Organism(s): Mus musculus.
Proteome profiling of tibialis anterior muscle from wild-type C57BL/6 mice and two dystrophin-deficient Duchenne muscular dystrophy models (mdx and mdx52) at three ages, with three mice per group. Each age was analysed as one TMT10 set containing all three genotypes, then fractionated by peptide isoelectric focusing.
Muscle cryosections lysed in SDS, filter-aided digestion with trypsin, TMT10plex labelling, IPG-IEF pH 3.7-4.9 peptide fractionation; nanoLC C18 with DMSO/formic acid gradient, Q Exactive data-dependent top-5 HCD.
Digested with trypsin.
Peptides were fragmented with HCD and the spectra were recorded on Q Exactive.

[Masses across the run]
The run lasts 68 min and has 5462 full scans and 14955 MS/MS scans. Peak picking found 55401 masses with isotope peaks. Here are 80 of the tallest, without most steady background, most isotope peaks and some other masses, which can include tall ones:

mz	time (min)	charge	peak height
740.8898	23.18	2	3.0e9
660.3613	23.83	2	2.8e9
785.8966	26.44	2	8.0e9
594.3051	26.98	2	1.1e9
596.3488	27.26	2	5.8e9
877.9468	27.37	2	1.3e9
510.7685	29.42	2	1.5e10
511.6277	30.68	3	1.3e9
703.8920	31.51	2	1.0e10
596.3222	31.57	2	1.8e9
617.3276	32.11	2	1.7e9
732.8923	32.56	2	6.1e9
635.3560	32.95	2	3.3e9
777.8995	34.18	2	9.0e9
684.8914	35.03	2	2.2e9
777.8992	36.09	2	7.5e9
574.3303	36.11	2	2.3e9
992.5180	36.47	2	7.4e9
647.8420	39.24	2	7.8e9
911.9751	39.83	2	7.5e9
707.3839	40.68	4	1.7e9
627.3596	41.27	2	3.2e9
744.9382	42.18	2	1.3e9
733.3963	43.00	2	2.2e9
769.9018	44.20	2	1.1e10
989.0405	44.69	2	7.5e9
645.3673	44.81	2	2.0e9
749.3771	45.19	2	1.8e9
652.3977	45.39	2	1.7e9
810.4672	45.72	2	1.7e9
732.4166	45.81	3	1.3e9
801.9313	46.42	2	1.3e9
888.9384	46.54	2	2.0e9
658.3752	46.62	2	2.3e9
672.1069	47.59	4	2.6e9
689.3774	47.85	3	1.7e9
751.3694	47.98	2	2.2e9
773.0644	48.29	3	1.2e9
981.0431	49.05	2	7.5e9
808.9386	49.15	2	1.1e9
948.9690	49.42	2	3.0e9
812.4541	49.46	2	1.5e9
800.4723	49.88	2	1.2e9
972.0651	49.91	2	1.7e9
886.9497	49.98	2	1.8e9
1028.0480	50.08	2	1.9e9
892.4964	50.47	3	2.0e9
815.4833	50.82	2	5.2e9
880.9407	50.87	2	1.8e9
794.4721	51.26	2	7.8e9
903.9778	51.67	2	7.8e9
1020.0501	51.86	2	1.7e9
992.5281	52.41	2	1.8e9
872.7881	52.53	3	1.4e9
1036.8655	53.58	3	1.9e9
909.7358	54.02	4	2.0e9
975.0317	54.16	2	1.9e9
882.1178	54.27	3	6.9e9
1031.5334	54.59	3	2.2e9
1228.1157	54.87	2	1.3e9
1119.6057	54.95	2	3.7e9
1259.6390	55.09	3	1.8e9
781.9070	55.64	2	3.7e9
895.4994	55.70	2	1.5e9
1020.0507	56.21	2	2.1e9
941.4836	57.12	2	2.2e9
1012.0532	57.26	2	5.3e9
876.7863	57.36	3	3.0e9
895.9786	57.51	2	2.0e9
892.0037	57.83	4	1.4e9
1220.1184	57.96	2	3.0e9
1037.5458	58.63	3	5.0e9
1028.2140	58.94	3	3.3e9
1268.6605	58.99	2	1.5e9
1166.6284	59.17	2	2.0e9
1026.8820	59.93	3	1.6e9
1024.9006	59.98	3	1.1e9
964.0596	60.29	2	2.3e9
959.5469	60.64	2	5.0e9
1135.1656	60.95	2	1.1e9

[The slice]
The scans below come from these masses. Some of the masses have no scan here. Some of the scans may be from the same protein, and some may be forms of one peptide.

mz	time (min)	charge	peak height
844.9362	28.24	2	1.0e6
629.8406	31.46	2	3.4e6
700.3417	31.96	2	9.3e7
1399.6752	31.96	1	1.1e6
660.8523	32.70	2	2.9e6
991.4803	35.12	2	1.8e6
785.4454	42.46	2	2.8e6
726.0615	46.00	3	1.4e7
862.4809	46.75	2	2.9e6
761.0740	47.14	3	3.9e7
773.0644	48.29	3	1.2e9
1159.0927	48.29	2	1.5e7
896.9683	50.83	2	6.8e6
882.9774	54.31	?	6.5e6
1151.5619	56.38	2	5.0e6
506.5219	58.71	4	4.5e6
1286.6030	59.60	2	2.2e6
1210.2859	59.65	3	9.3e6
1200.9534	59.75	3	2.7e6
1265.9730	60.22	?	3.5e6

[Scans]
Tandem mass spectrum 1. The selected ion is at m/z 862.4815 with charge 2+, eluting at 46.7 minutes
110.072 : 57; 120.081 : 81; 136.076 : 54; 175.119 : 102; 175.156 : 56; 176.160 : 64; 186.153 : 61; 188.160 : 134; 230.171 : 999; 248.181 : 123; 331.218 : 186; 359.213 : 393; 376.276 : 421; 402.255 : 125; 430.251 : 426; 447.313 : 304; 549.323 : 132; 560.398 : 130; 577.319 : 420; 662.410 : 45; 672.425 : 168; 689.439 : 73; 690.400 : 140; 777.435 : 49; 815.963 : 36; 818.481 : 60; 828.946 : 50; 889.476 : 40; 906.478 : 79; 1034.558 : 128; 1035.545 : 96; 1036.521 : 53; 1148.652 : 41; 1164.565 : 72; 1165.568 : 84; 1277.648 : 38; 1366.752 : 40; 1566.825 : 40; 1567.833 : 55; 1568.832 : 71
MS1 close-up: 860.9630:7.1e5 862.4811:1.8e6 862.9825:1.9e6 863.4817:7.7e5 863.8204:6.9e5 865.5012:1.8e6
Ion assignments:
120.081 → F immonium
230.171 → cleaved tag
331.218 → a1
359.213 → b1
376.276 → y1
402.255 → a2
430.251 → b2
447.313 → y2
549.323 → a3
560.398 → y3
577.319 → b3
662.410 → a4
689.439 → y4
690.400 → b4
777.435 → b5
818.481 → y5
906.478 → b6
1034.558 → y7
1164.565 → b8
1165.568 → b8 isotope
1277.648 → b9
ID: (+229.16)-EAFISEEEIAK(+229.16)
Confidence: very strong
Other candidates: nothing close
Protein: Chromosome alignment-maintaining phosphoprotein 1 (Champ1, Q8K327)

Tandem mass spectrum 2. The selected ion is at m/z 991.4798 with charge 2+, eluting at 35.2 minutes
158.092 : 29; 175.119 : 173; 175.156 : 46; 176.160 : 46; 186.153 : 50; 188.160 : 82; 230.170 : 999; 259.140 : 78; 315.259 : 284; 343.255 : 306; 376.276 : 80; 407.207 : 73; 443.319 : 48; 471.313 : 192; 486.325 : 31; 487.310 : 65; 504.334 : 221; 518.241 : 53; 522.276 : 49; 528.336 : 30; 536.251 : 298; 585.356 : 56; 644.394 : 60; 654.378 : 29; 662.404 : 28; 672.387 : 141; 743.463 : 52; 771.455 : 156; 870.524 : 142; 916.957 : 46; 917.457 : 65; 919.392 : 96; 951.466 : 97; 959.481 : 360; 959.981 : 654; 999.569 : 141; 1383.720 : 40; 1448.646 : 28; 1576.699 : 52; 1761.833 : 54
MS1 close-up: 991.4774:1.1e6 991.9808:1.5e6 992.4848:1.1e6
Ion assignments:
158.092 → y1-17
175.119 → y1
230.170 → cleaved tag
259.140 → y2-17
315.259 → a1
343.255 → b1
407.207 → y3
443.319 → a2
471.313 → b2
518.241 → y4-18
528.336 → b3
536.251 → y4
585.356 → b4
644.394 → a5
654.378 → b5-18
672.387 → b5
743.463 → a6
771.455 → b6
870.524 → b7
919.392 → y8-64
959.481 → p-64^2
959.981 → p-64^2 isotope
999.569 → b8
ID: (+229.16)-IQGGSVVEM(+15.99)QGDEMTR
Confidence: very strong
Other candidates: nothing close
Protein: Isocitrate dehydrogenase [NADP] cytoplasmic (Idh1, O88844)

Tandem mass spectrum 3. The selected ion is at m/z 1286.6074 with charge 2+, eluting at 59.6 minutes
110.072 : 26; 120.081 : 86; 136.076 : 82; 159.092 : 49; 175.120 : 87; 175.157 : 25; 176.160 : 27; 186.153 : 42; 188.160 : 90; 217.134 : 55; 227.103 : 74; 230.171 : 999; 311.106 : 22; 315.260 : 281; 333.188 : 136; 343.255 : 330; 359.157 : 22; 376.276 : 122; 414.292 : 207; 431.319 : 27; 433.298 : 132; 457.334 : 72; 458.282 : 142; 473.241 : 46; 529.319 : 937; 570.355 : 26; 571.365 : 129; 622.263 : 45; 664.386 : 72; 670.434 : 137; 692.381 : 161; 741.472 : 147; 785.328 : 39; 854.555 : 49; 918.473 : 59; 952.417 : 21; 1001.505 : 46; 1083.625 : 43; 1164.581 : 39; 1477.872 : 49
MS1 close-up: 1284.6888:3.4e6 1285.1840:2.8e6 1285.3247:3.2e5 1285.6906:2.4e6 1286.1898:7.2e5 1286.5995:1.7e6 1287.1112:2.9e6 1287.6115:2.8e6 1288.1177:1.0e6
Ion assignments:
120.081 → F immonium
136.076 → Y immonium
159.092 → W immonium
175.120 → y1
227.103 → PE internal
230.171 → cleaved tag
311.106 → YM(+15.99) internal
315.260 → a1
333.188 → y3
343.255 → b1
414.292 → b2
529.319 → b3
622.263 → y5
664.386 → a4
692.381 → b4
785.328 → y6
918.473 → b6
1164.581 → b8-64
ID: (+229.16)-LADYPEYM(+15.99)WFLLYC(+57.02)EGTR
Confidence: very strong
Other candidates: nothing close
Protein: 1-acyl-sn-glycerol-3-phosphate acyltransferase gamma (Agpat3, Q9D517)

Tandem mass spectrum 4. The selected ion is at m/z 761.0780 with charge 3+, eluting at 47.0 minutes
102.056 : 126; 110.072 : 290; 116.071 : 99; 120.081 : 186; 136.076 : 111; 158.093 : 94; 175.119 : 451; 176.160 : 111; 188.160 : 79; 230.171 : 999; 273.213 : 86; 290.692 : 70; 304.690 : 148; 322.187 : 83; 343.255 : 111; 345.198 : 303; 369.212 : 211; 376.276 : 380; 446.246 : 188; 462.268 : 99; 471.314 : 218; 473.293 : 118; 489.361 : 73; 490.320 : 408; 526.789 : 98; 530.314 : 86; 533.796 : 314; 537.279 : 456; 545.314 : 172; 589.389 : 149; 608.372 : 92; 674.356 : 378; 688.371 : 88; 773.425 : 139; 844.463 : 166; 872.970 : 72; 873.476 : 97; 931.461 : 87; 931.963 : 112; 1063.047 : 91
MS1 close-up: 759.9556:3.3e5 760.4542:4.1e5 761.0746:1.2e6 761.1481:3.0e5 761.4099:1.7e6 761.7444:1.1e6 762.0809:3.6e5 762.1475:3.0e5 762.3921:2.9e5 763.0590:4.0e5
Ion assignments:
102.056 → E immonium
120.081 → F immonium
158.093 → y1-17
175.119 → y1
230.171 → cleaved tag
322.187 → y2
345.198 → b1
446.246 → b2
530.314 → DK(+229.16)G internal
533.796 → y7^2
537.279 → y4
545.314 → b3
674.356 → b4
773.425 → b5
844.463 → b6
872.970 → b12^2
873.476 → b12^2 isotope
ID: (+229.16)-DTVEVALE(+14.02)DK(+229.16)GDNTFR
Confidence: moderate
Other candidates: (+229.16)-DTVEVALED(+14.02)K(+229.16)GDNTFR, very weak
Protein: Filamin-C (Flnc, Q8VHX6)

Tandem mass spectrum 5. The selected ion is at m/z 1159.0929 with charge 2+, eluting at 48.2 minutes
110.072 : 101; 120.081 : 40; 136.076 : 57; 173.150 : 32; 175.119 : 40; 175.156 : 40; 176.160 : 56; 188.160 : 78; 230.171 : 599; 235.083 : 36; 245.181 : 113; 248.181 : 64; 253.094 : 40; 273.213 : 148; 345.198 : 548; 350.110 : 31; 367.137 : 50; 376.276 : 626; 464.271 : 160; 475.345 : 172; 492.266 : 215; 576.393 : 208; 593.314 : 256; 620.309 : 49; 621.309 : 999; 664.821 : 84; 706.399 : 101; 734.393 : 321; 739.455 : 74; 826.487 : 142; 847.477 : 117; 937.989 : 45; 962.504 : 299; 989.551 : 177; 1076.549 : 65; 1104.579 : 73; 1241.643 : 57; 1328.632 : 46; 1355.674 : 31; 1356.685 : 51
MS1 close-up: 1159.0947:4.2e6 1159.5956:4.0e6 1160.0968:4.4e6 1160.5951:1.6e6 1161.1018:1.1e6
Ion assignments:
110.072 → H immonium
120.081 → F immonium
136.076 → Y immonium
230.171 → cleaved tag
253.094 → HD internal
345.198 → b1
367.137 → DNH internal
376.276 → y1
464.271 → a2
475.345 → y2
492.266 → b2
576.393 → y3
593.314 → a3
621.309 → b3
664.821 → b9^2
706.399 → a4
734.393 → b4
739.455 → y4
826.487 → y5
847.477 → b5
962.504 → b6
989.551 → y6
1076.549 → b7
1104.579 → y7
1241.643 → y8
1328.632 → b9
1355.674 → y9
1356.685 → y9 isotope
ID: (+229.16)-DFEIIDNHDYSYTVK(+229.16)
Confidence: very strong
Other candidates: nothing close
Protein: Filamin-C (Flnc, Q8VHX6)

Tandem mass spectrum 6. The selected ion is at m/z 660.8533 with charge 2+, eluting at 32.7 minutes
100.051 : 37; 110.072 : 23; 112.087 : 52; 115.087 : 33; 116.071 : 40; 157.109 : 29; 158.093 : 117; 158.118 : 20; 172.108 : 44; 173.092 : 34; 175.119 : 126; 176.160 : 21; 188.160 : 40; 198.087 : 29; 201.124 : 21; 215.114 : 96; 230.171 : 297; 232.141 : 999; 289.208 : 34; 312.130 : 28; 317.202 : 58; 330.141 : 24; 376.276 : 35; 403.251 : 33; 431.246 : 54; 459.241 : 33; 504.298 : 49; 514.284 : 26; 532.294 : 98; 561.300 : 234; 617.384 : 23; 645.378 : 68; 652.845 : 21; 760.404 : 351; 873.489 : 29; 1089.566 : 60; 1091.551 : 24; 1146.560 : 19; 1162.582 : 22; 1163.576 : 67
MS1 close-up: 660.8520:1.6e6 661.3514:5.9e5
Ion assignments:
112.087 → R-17 immonium
157.109 → y1-18
158.093 → y1-17
175.119 → y1
215.114 → y2-17
230.171 → cleaved tag
232.141 → y2
289.208 → a1
317.202 → b1
330.141 → y3-17
403.251 → a2
431.246 → b2
504.298 → a3
514.284 → b3-18
532.294 → b3
561.300 → y5
617.384 → a4
645.378 → b4
760.404 → b5
873.489 → b6
1089.566 → b8
ID: (+229.16)-SNTLDITDGR
Confidence: very strong
Other candidates: nothing close
Protein: FRY like transcription coactivator (Fryl, F8VQ05)

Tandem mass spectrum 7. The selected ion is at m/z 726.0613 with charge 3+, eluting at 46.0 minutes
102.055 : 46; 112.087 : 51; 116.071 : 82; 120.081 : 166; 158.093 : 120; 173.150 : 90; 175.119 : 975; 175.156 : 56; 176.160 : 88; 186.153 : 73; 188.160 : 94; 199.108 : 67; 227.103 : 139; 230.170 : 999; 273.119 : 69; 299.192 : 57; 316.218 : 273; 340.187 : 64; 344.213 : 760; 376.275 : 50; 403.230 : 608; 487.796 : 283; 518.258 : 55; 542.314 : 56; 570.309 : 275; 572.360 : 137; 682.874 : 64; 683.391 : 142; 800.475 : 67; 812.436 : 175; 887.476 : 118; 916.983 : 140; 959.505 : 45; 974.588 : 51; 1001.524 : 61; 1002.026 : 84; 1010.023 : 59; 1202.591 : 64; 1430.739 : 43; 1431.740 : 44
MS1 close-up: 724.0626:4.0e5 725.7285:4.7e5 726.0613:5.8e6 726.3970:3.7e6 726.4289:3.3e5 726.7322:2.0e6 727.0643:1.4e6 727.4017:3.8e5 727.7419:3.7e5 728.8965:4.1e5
Ion assignments:
102.055 → E immonium
112.087 → R-17 immonium
120.081 → F immonium
158.093 → y1-17
175.119 → y1
199.108 → PE-28 internal
227.103 → PE internal
230.170 → cleaved tag
273.119 → y2-17
316.218 → a1
340.187 → PEL internal
344.213 → b1
403.230 → y3
487.796 → y6^2
518.258 → y4
542.314 → a3
570.309 → b3
572.360 → DK(+229.16)V internal
682.874 → y9^2
683.391 → b4
812.436 → b5
887.476 → b11^2
916.983 → y13^2
959.505 → b6
974.588 → y6
1001.524 → b13^2
1002.026 → b13^2 isotope
1202.591 → b8
ID: (+229.16)-NPELEFQDK(+229.16)VDLDR
Confidence: very strong
Other candidates: nothing close
Protein: Phosphorylase b kinase regulatory subunit beta (Phkb, Q7TSH2)

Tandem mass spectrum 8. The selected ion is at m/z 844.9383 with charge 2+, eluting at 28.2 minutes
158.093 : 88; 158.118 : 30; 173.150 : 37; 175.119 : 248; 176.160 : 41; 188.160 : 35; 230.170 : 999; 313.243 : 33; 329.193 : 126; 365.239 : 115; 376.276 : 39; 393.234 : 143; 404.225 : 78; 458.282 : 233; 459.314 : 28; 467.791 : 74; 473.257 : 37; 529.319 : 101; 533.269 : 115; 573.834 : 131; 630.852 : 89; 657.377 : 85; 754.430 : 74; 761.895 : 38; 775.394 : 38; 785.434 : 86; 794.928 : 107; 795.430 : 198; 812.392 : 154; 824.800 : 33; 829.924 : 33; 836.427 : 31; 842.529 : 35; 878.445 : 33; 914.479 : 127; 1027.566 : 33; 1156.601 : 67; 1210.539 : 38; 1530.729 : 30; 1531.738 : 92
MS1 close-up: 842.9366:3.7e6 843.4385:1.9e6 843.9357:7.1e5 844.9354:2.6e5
Ion assignments:
158.093 → y1-17
175.119 → y1
230.170 → cleaved tag
404.225 → y3
458.282 → b1
529.319 → b2
533.269 → y4
657.377 → b3
775.394 → y6
785.434 → b4
836.427 → p-17^2
914.479 → b5
1027.566 → b6
1156.601 → b7
ID: (+229.16)-K(+100.02)AQQELEEQTR
Confidence: strong
Other candidates: nothing close
Protein: Moesin (Msn, P26041)

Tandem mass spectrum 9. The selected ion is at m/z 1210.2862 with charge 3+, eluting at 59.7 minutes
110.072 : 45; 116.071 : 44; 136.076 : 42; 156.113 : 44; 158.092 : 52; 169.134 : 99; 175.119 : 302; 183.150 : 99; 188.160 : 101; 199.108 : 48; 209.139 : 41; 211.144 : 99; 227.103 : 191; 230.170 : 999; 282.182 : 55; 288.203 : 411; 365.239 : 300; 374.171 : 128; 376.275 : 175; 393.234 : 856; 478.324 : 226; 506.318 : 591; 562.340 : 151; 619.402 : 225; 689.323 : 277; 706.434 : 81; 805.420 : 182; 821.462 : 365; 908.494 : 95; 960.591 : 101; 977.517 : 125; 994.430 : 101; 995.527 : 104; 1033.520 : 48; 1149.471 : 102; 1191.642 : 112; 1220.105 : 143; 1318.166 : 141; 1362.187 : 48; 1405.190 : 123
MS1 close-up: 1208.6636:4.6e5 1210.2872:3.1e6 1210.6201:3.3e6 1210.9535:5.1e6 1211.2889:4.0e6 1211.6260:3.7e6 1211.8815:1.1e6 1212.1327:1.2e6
Ion assignments:
136.076 → Y immonium
158.092 → y1-17
175.119 → y1
183.150 → PL-28 internal
199.108 → PE-28 internal
211.144 → PL internal
227.103 → PE internal
230.170 → cleaved tag
282.182 → PLA internal
288.203 → y2
365.239 → a1
374.171 → PEF internal
393.234 → b1
478.324 → a2
506.318 → b2
619.402 → b3
689.323 → y5-17
706.434 → b4
805.420 → y6
821.462 → b5
908.494 → b6
977.517 → b7-18
995.527 → b7
1191.642 → b9
ID: (+229.16)-YILSDSSPVPEFPLAYLTSENRDVW(+31.99)AELR
Confidence: weak
Other candidates: nothing close
Protein: Carnitine O-palmitoyltransferase 2, mitochondrial (Cpt2, P52825), if the peptide is right

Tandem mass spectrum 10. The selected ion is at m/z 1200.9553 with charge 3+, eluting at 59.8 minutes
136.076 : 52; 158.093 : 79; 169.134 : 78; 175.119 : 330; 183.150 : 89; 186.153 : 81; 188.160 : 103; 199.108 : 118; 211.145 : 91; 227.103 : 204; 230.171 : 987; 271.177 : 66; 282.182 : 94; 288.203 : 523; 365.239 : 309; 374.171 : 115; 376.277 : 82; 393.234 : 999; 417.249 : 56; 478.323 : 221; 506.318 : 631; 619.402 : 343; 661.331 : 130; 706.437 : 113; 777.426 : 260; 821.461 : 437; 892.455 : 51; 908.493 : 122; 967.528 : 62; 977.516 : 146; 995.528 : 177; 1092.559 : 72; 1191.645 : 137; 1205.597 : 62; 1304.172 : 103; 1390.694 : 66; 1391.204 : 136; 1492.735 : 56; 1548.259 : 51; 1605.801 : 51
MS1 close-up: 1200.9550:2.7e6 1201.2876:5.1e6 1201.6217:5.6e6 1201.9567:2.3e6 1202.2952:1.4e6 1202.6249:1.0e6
Ion assignments:
136.076 → Y immonium
158.093 → y1-17
175.119 → y1
183.150 → PL-28 internal
199.108 → PE-28 internal
211.145 → PL internal
227.103 → PE internal
230.171 → cleaved tag
271.177 → y2-17
282.182 → PLA internal
288.203 → y2
365.239 → a1
374.171 → PEF internal
393.234 → b1
417.249 → y3
478.323 → a2
506.318 → b2
619.402 → b3
661.331 → y5-17
706.437 → b4
777.426 → y6
821.461 → b5
892.455 → y7
908.493 → b6
967.528 → a7
977.516 → b7-18
995.528 → b7
1191.645 → b9
1205.597 → y20^2
1390.694 → y24^2
1391.204 → y24^2 isotope
1548.259 → y27^2
ID: (+229.16)-YILSDSSPVPEFPLAYLTSENRDVW(+3.99)AELR
Confidence: strong
Other candidates: nothing close
Protein: Carnitine O-palmitoyltransferase 2, mitochondrial (Cpt2, P52825)

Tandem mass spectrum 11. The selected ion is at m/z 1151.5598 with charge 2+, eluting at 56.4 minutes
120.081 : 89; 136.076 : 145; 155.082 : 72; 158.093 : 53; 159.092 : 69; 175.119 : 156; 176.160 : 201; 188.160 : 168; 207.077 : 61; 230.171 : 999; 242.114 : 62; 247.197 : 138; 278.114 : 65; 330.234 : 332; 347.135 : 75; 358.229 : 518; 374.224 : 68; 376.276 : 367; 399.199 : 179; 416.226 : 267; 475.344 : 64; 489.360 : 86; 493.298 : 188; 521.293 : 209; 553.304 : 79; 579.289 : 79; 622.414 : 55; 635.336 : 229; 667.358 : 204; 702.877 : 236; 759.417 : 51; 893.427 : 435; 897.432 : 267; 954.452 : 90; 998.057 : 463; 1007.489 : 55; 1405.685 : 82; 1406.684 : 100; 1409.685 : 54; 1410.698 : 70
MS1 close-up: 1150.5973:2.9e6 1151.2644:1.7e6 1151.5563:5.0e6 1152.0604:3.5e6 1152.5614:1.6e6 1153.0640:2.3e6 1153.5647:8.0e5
Ion assignments:
120.081 → F immonium
136.076 → Y immonium
155.082 → PG internal
158.093 → y1-17
159.092 → W immonium
175.119 → y1
230.171 → cleaved tag
242.114 → PGS internal
278.114 → YN internal
330.234 → a1
358.229 → b1
399.199 → y4-17
416.226 → y4
493.298 → a2
521.293 → b2
579.289 → y5
635.336 → b3
893.427 → y7
897.432 → b5
954.452 → b6
1405.685 → y12
1406.684 → y12 isotope
1409.685 → b10
1410.698 → b10 isotope
ID: (+229.16)-QYNFDGLNLDWQYPGSR
Confidence: very strong
Other candidates: nothing close
Protein: Chitinase-like protein 3 (Chil3, O35744) (or a close relative)

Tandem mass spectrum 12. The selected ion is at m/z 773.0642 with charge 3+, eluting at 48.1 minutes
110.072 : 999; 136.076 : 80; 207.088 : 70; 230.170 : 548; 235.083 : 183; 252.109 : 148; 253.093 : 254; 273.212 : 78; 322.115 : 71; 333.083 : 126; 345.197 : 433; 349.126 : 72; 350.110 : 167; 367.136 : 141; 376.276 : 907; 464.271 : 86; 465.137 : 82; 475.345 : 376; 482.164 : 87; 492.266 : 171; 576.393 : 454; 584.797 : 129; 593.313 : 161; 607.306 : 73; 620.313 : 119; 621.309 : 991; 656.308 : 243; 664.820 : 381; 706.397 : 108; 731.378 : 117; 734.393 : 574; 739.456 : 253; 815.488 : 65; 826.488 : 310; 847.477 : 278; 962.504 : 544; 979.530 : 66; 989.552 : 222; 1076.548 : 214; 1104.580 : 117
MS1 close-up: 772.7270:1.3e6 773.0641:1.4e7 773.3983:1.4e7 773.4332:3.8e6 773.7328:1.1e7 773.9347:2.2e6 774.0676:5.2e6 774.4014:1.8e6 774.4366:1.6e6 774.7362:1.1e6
Same neutral mass as scan 5, at another charge and at about the same time. Recurring here: scan 5's b9^2, y1, y2, y3, y4, y5, y6 and y7.
Ion assignments:
110.072 → H immonium
136.076 → Y immonium
230.170 → cleaved tag
252.109 → NH internal
253.093 → HD internal
345.197 → b1
367.136 → DNH internal
376.276 → y1
464.271 → a2
475.345 → y2
482.164 → DNHD internal
492.266 → b2
576.393 → y3
593.313 → a3
607.306 → b8^2
621.309 → b3
656.308 → b9-17^2
664.820 → b9^2
706.397 → a4
734.393 → b4
739.456 → y4
826.488 → y5
847.477 → b5
962.504 → b6
989.552 → y6
1076.548 → b7
1104.580 → y7
ID: (+229.16)-DFEIIDNHDYSYTVK(+229.16)
Confidence: very strong
Other candidates: nothing close
Protein: Filamin-C (Flnc, Q8VHX6)

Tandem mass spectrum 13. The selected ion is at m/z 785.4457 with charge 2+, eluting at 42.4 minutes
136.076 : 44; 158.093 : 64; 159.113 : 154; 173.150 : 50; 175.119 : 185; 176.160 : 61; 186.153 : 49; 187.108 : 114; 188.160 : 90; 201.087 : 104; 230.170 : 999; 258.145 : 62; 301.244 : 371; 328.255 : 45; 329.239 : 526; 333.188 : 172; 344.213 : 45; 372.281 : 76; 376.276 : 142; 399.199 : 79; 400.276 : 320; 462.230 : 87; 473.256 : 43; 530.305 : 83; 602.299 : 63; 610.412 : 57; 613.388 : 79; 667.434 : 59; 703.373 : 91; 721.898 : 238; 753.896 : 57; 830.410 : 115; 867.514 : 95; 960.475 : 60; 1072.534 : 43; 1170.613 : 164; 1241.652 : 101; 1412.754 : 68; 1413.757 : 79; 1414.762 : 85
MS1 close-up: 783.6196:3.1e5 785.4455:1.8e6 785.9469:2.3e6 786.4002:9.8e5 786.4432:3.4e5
Ion assignments:
158.093 → y1-17
175.119 → y1
201.087 → AE internal
230.170 → cleaved tag
301.244 → a1
329.239 → b1
333.188 → y3
372.281 → a2
400.276 → b2
462.230 → y4
610.412 → b4
667.434 → b5
703.373 → y6
867.514 → b7
960.475 → y9
1170.613 → y11
1241.652 → y12
ID: (+229.16)-VAPLGAELQESAR
Confidence: very strong
Other candidates: nothing close
Protein: Apolipoprotein A-I (Apoa1, Q00623)

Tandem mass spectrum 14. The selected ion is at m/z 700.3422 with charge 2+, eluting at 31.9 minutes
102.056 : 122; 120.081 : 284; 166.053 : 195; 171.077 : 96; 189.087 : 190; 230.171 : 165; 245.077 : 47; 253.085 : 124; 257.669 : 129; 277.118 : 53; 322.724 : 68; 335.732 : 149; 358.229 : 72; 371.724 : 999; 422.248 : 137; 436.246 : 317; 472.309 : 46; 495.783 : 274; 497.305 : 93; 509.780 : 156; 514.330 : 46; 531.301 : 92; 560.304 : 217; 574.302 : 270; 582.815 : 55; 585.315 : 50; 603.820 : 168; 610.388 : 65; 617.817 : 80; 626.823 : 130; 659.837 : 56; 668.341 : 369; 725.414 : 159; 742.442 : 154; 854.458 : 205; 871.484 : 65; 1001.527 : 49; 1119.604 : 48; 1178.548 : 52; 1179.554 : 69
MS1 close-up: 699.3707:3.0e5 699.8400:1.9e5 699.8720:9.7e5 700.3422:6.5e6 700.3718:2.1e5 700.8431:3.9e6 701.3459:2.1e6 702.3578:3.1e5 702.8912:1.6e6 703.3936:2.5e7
Ion assignments:
102.056 → E immonium
120.081 → F immonium
166.053 → y1
189.087 → y2-64
230.171 → cleaved tag
245.077 → DE internal
253.085 → y2
277.118 → EF internal
358.229 → b1
371.724 → b4^2
436.246 → b5^2
497.305 → b2-17
509.780 → b6^2
514.330 → b2
574.302 → b7^2
610.388 → b3-17
617.817 → b8^2
668.341 → p-64^2
725.414 → b4-17
742.442 → b4
854.458 → b5-17
871.484 → b5
1001.527 → b6-17
ID: (+229.16)-QRIDEFESM(+15.99)
Confidence: very strong
Other candidates: nothing close
Protein: Moesin (Msn, P26041) (or a close relative)

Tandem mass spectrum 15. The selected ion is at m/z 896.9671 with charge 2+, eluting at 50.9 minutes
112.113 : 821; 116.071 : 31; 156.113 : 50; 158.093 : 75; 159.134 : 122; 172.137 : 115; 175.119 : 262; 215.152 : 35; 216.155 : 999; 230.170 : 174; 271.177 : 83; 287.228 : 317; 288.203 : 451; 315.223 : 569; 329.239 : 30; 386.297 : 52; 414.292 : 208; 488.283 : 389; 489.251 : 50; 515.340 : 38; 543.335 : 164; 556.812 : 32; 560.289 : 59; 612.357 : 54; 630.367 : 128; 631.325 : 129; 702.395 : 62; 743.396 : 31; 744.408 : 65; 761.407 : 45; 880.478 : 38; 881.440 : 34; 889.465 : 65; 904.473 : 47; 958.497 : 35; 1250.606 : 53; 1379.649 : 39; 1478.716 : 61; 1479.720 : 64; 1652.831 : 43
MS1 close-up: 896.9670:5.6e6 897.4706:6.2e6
Ion assignments:
158.093 → y1-17
175.119 → y1
230.170 → cleaved tag
271.177 → y2-17
288.203 → y2
329.239 → b1
488.283 → y4
515.340 → a3
543.335 → b3
612.357 → b4-18
630.367 → b4
743.396 → b5-18
761.407 → b5
889.465 → b6
904.473 → y8
1250.606 → y11
ID: (+229.16)-VVDSMQSTLDAEIR
Confidence: moderate
Other candidates: nothing close

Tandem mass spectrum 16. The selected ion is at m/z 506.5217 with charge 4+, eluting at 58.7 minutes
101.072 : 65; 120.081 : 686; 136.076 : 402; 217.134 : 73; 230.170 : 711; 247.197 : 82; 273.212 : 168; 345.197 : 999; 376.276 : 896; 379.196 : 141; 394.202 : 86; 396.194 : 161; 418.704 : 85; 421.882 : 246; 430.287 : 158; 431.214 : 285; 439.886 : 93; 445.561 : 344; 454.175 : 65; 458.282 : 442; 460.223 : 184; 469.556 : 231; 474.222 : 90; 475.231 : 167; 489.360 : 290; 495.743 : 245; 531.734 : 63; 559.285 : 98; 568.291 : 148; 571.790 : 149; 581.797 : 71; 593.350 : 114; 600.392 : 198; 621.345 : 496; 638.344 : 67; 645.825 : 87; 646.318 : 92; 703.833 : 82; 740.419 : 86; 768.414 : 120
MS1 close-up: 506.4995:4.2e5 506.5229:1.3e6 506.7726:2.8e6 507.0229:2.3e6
Ion assignments:
101.072 → Q immonium
120.081 → F immonium
136.076 → Y immonium
230.170 → cleaved tag
345.197 → b1
376.276 → y1
430.287 → a2
458.282 → b2
489.360 → y2
571.790 → y7^2
593.350 → a3
600.392 → y3-17
621.345 → b3
740.419 → a4
768.414 → b4
ID: (+229.16)-DIYFLPFQDQLK(+229.16), carrying a calcium ion in place of two protons (+37.947 Da) at an undetermined site
Confidence: strong
Other candidates: nothing close
Protein: von Willebrand factor A domain-containing protein 8 (Vwa8, Q8CC88)

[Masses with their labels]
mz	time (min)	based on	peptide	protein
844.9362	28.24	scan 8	(+229.16)-K(+100.02)AQQELEEQTR	Msn
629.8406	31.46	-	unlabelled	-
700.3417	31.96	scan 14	(+229.16)-QRIDEFESM(+15.99)	Msn (or a close relative)
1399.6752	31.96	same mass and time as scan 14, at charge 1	(+229.16)-QRIDEFESM(+15.99)	Msn (or a close relative)
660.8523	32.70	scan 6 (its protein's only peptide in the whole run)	(+229.16)-SNTLDITDGR	Fryl (rests on one peptide)
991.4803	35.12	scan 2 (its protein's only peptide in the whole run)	(+229.16)-IQGGSVVEM(+15.99)QGDEMTR	Idh1 (rests on one peptide)
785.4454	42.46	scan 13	(+229.16)-VAPLGAELQESAR	Apoa1
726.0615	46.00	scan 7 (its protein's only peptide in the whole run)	(+229.16)-NPELEFQDK(+229.16)VDLDR	Phkb (rests on one peptide)
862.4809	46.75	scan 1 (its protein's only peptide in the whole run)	(+229.16)-EAFISEEEIAK(+229.16)	Champ1 (rests on one peptide)
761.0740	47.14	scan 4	(+229.16)-DTVEVALE(+14.02)DK(+229.16)GDNTFR (site uncertain)	Flnc
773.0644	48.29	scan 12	(+229.16)-DFEIIDNHDYSYTVK(+229.16)	Flnc
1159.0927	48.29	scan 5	(+229.16)-DFEIIDNHDYSYTVK(+229.16)	Flnc
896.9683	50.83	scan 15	(+229.16)-VVDSMQSTLDAEIR (uncertain)	-
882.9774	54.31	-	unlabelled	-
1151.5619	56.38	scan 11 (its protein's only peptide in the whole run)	(+229.16)-QYNFDGLNLDWQYPGSR	Chil3 (or a close relative) (rests on one peptide)
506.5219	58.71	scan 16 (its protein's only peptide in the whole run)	(+229.16)-DIYFLPFQDQLK(+229.16) plus a calcium ion in place of two protons (+37.947 Da), site not determined	Vwa8 (rests on one peptide)
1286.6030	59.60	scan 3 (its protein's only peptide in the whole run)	(+229.16)-LADYPEYM(+15.99)WFLLYC(+57.02)EGTR	Agpat3 (rests on one peptide)
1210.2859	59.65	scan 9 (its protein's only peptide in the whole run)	(+229.16)-YILSDSSPVPEFPLAYLTSENRDVW(+31.99)AELR (only a guess)	Cpt2, if the peptide is right (rests on one peptide)
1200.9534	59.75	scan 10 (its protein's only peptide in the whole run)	(+229.16)-YILSDSSPVPEFPLAYLTSENRDVW(+3.99)AELR	Cpt2 (rests on one peptide)
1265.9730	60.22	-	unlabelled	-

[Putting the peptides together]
- Scans 4, 5 and 12: 2 peptides of Filamin-C (Flnc, Q8VHX6). These scans cover residues 423-438 and 918-932 of its 2726 residues.
- Scans 8 and 14: 2 peptides of Moesin (Msn, P26041). These scans cover residues 360-370 and 569-577 of its 577 residues. 1 of the peptides could also come from a close relative.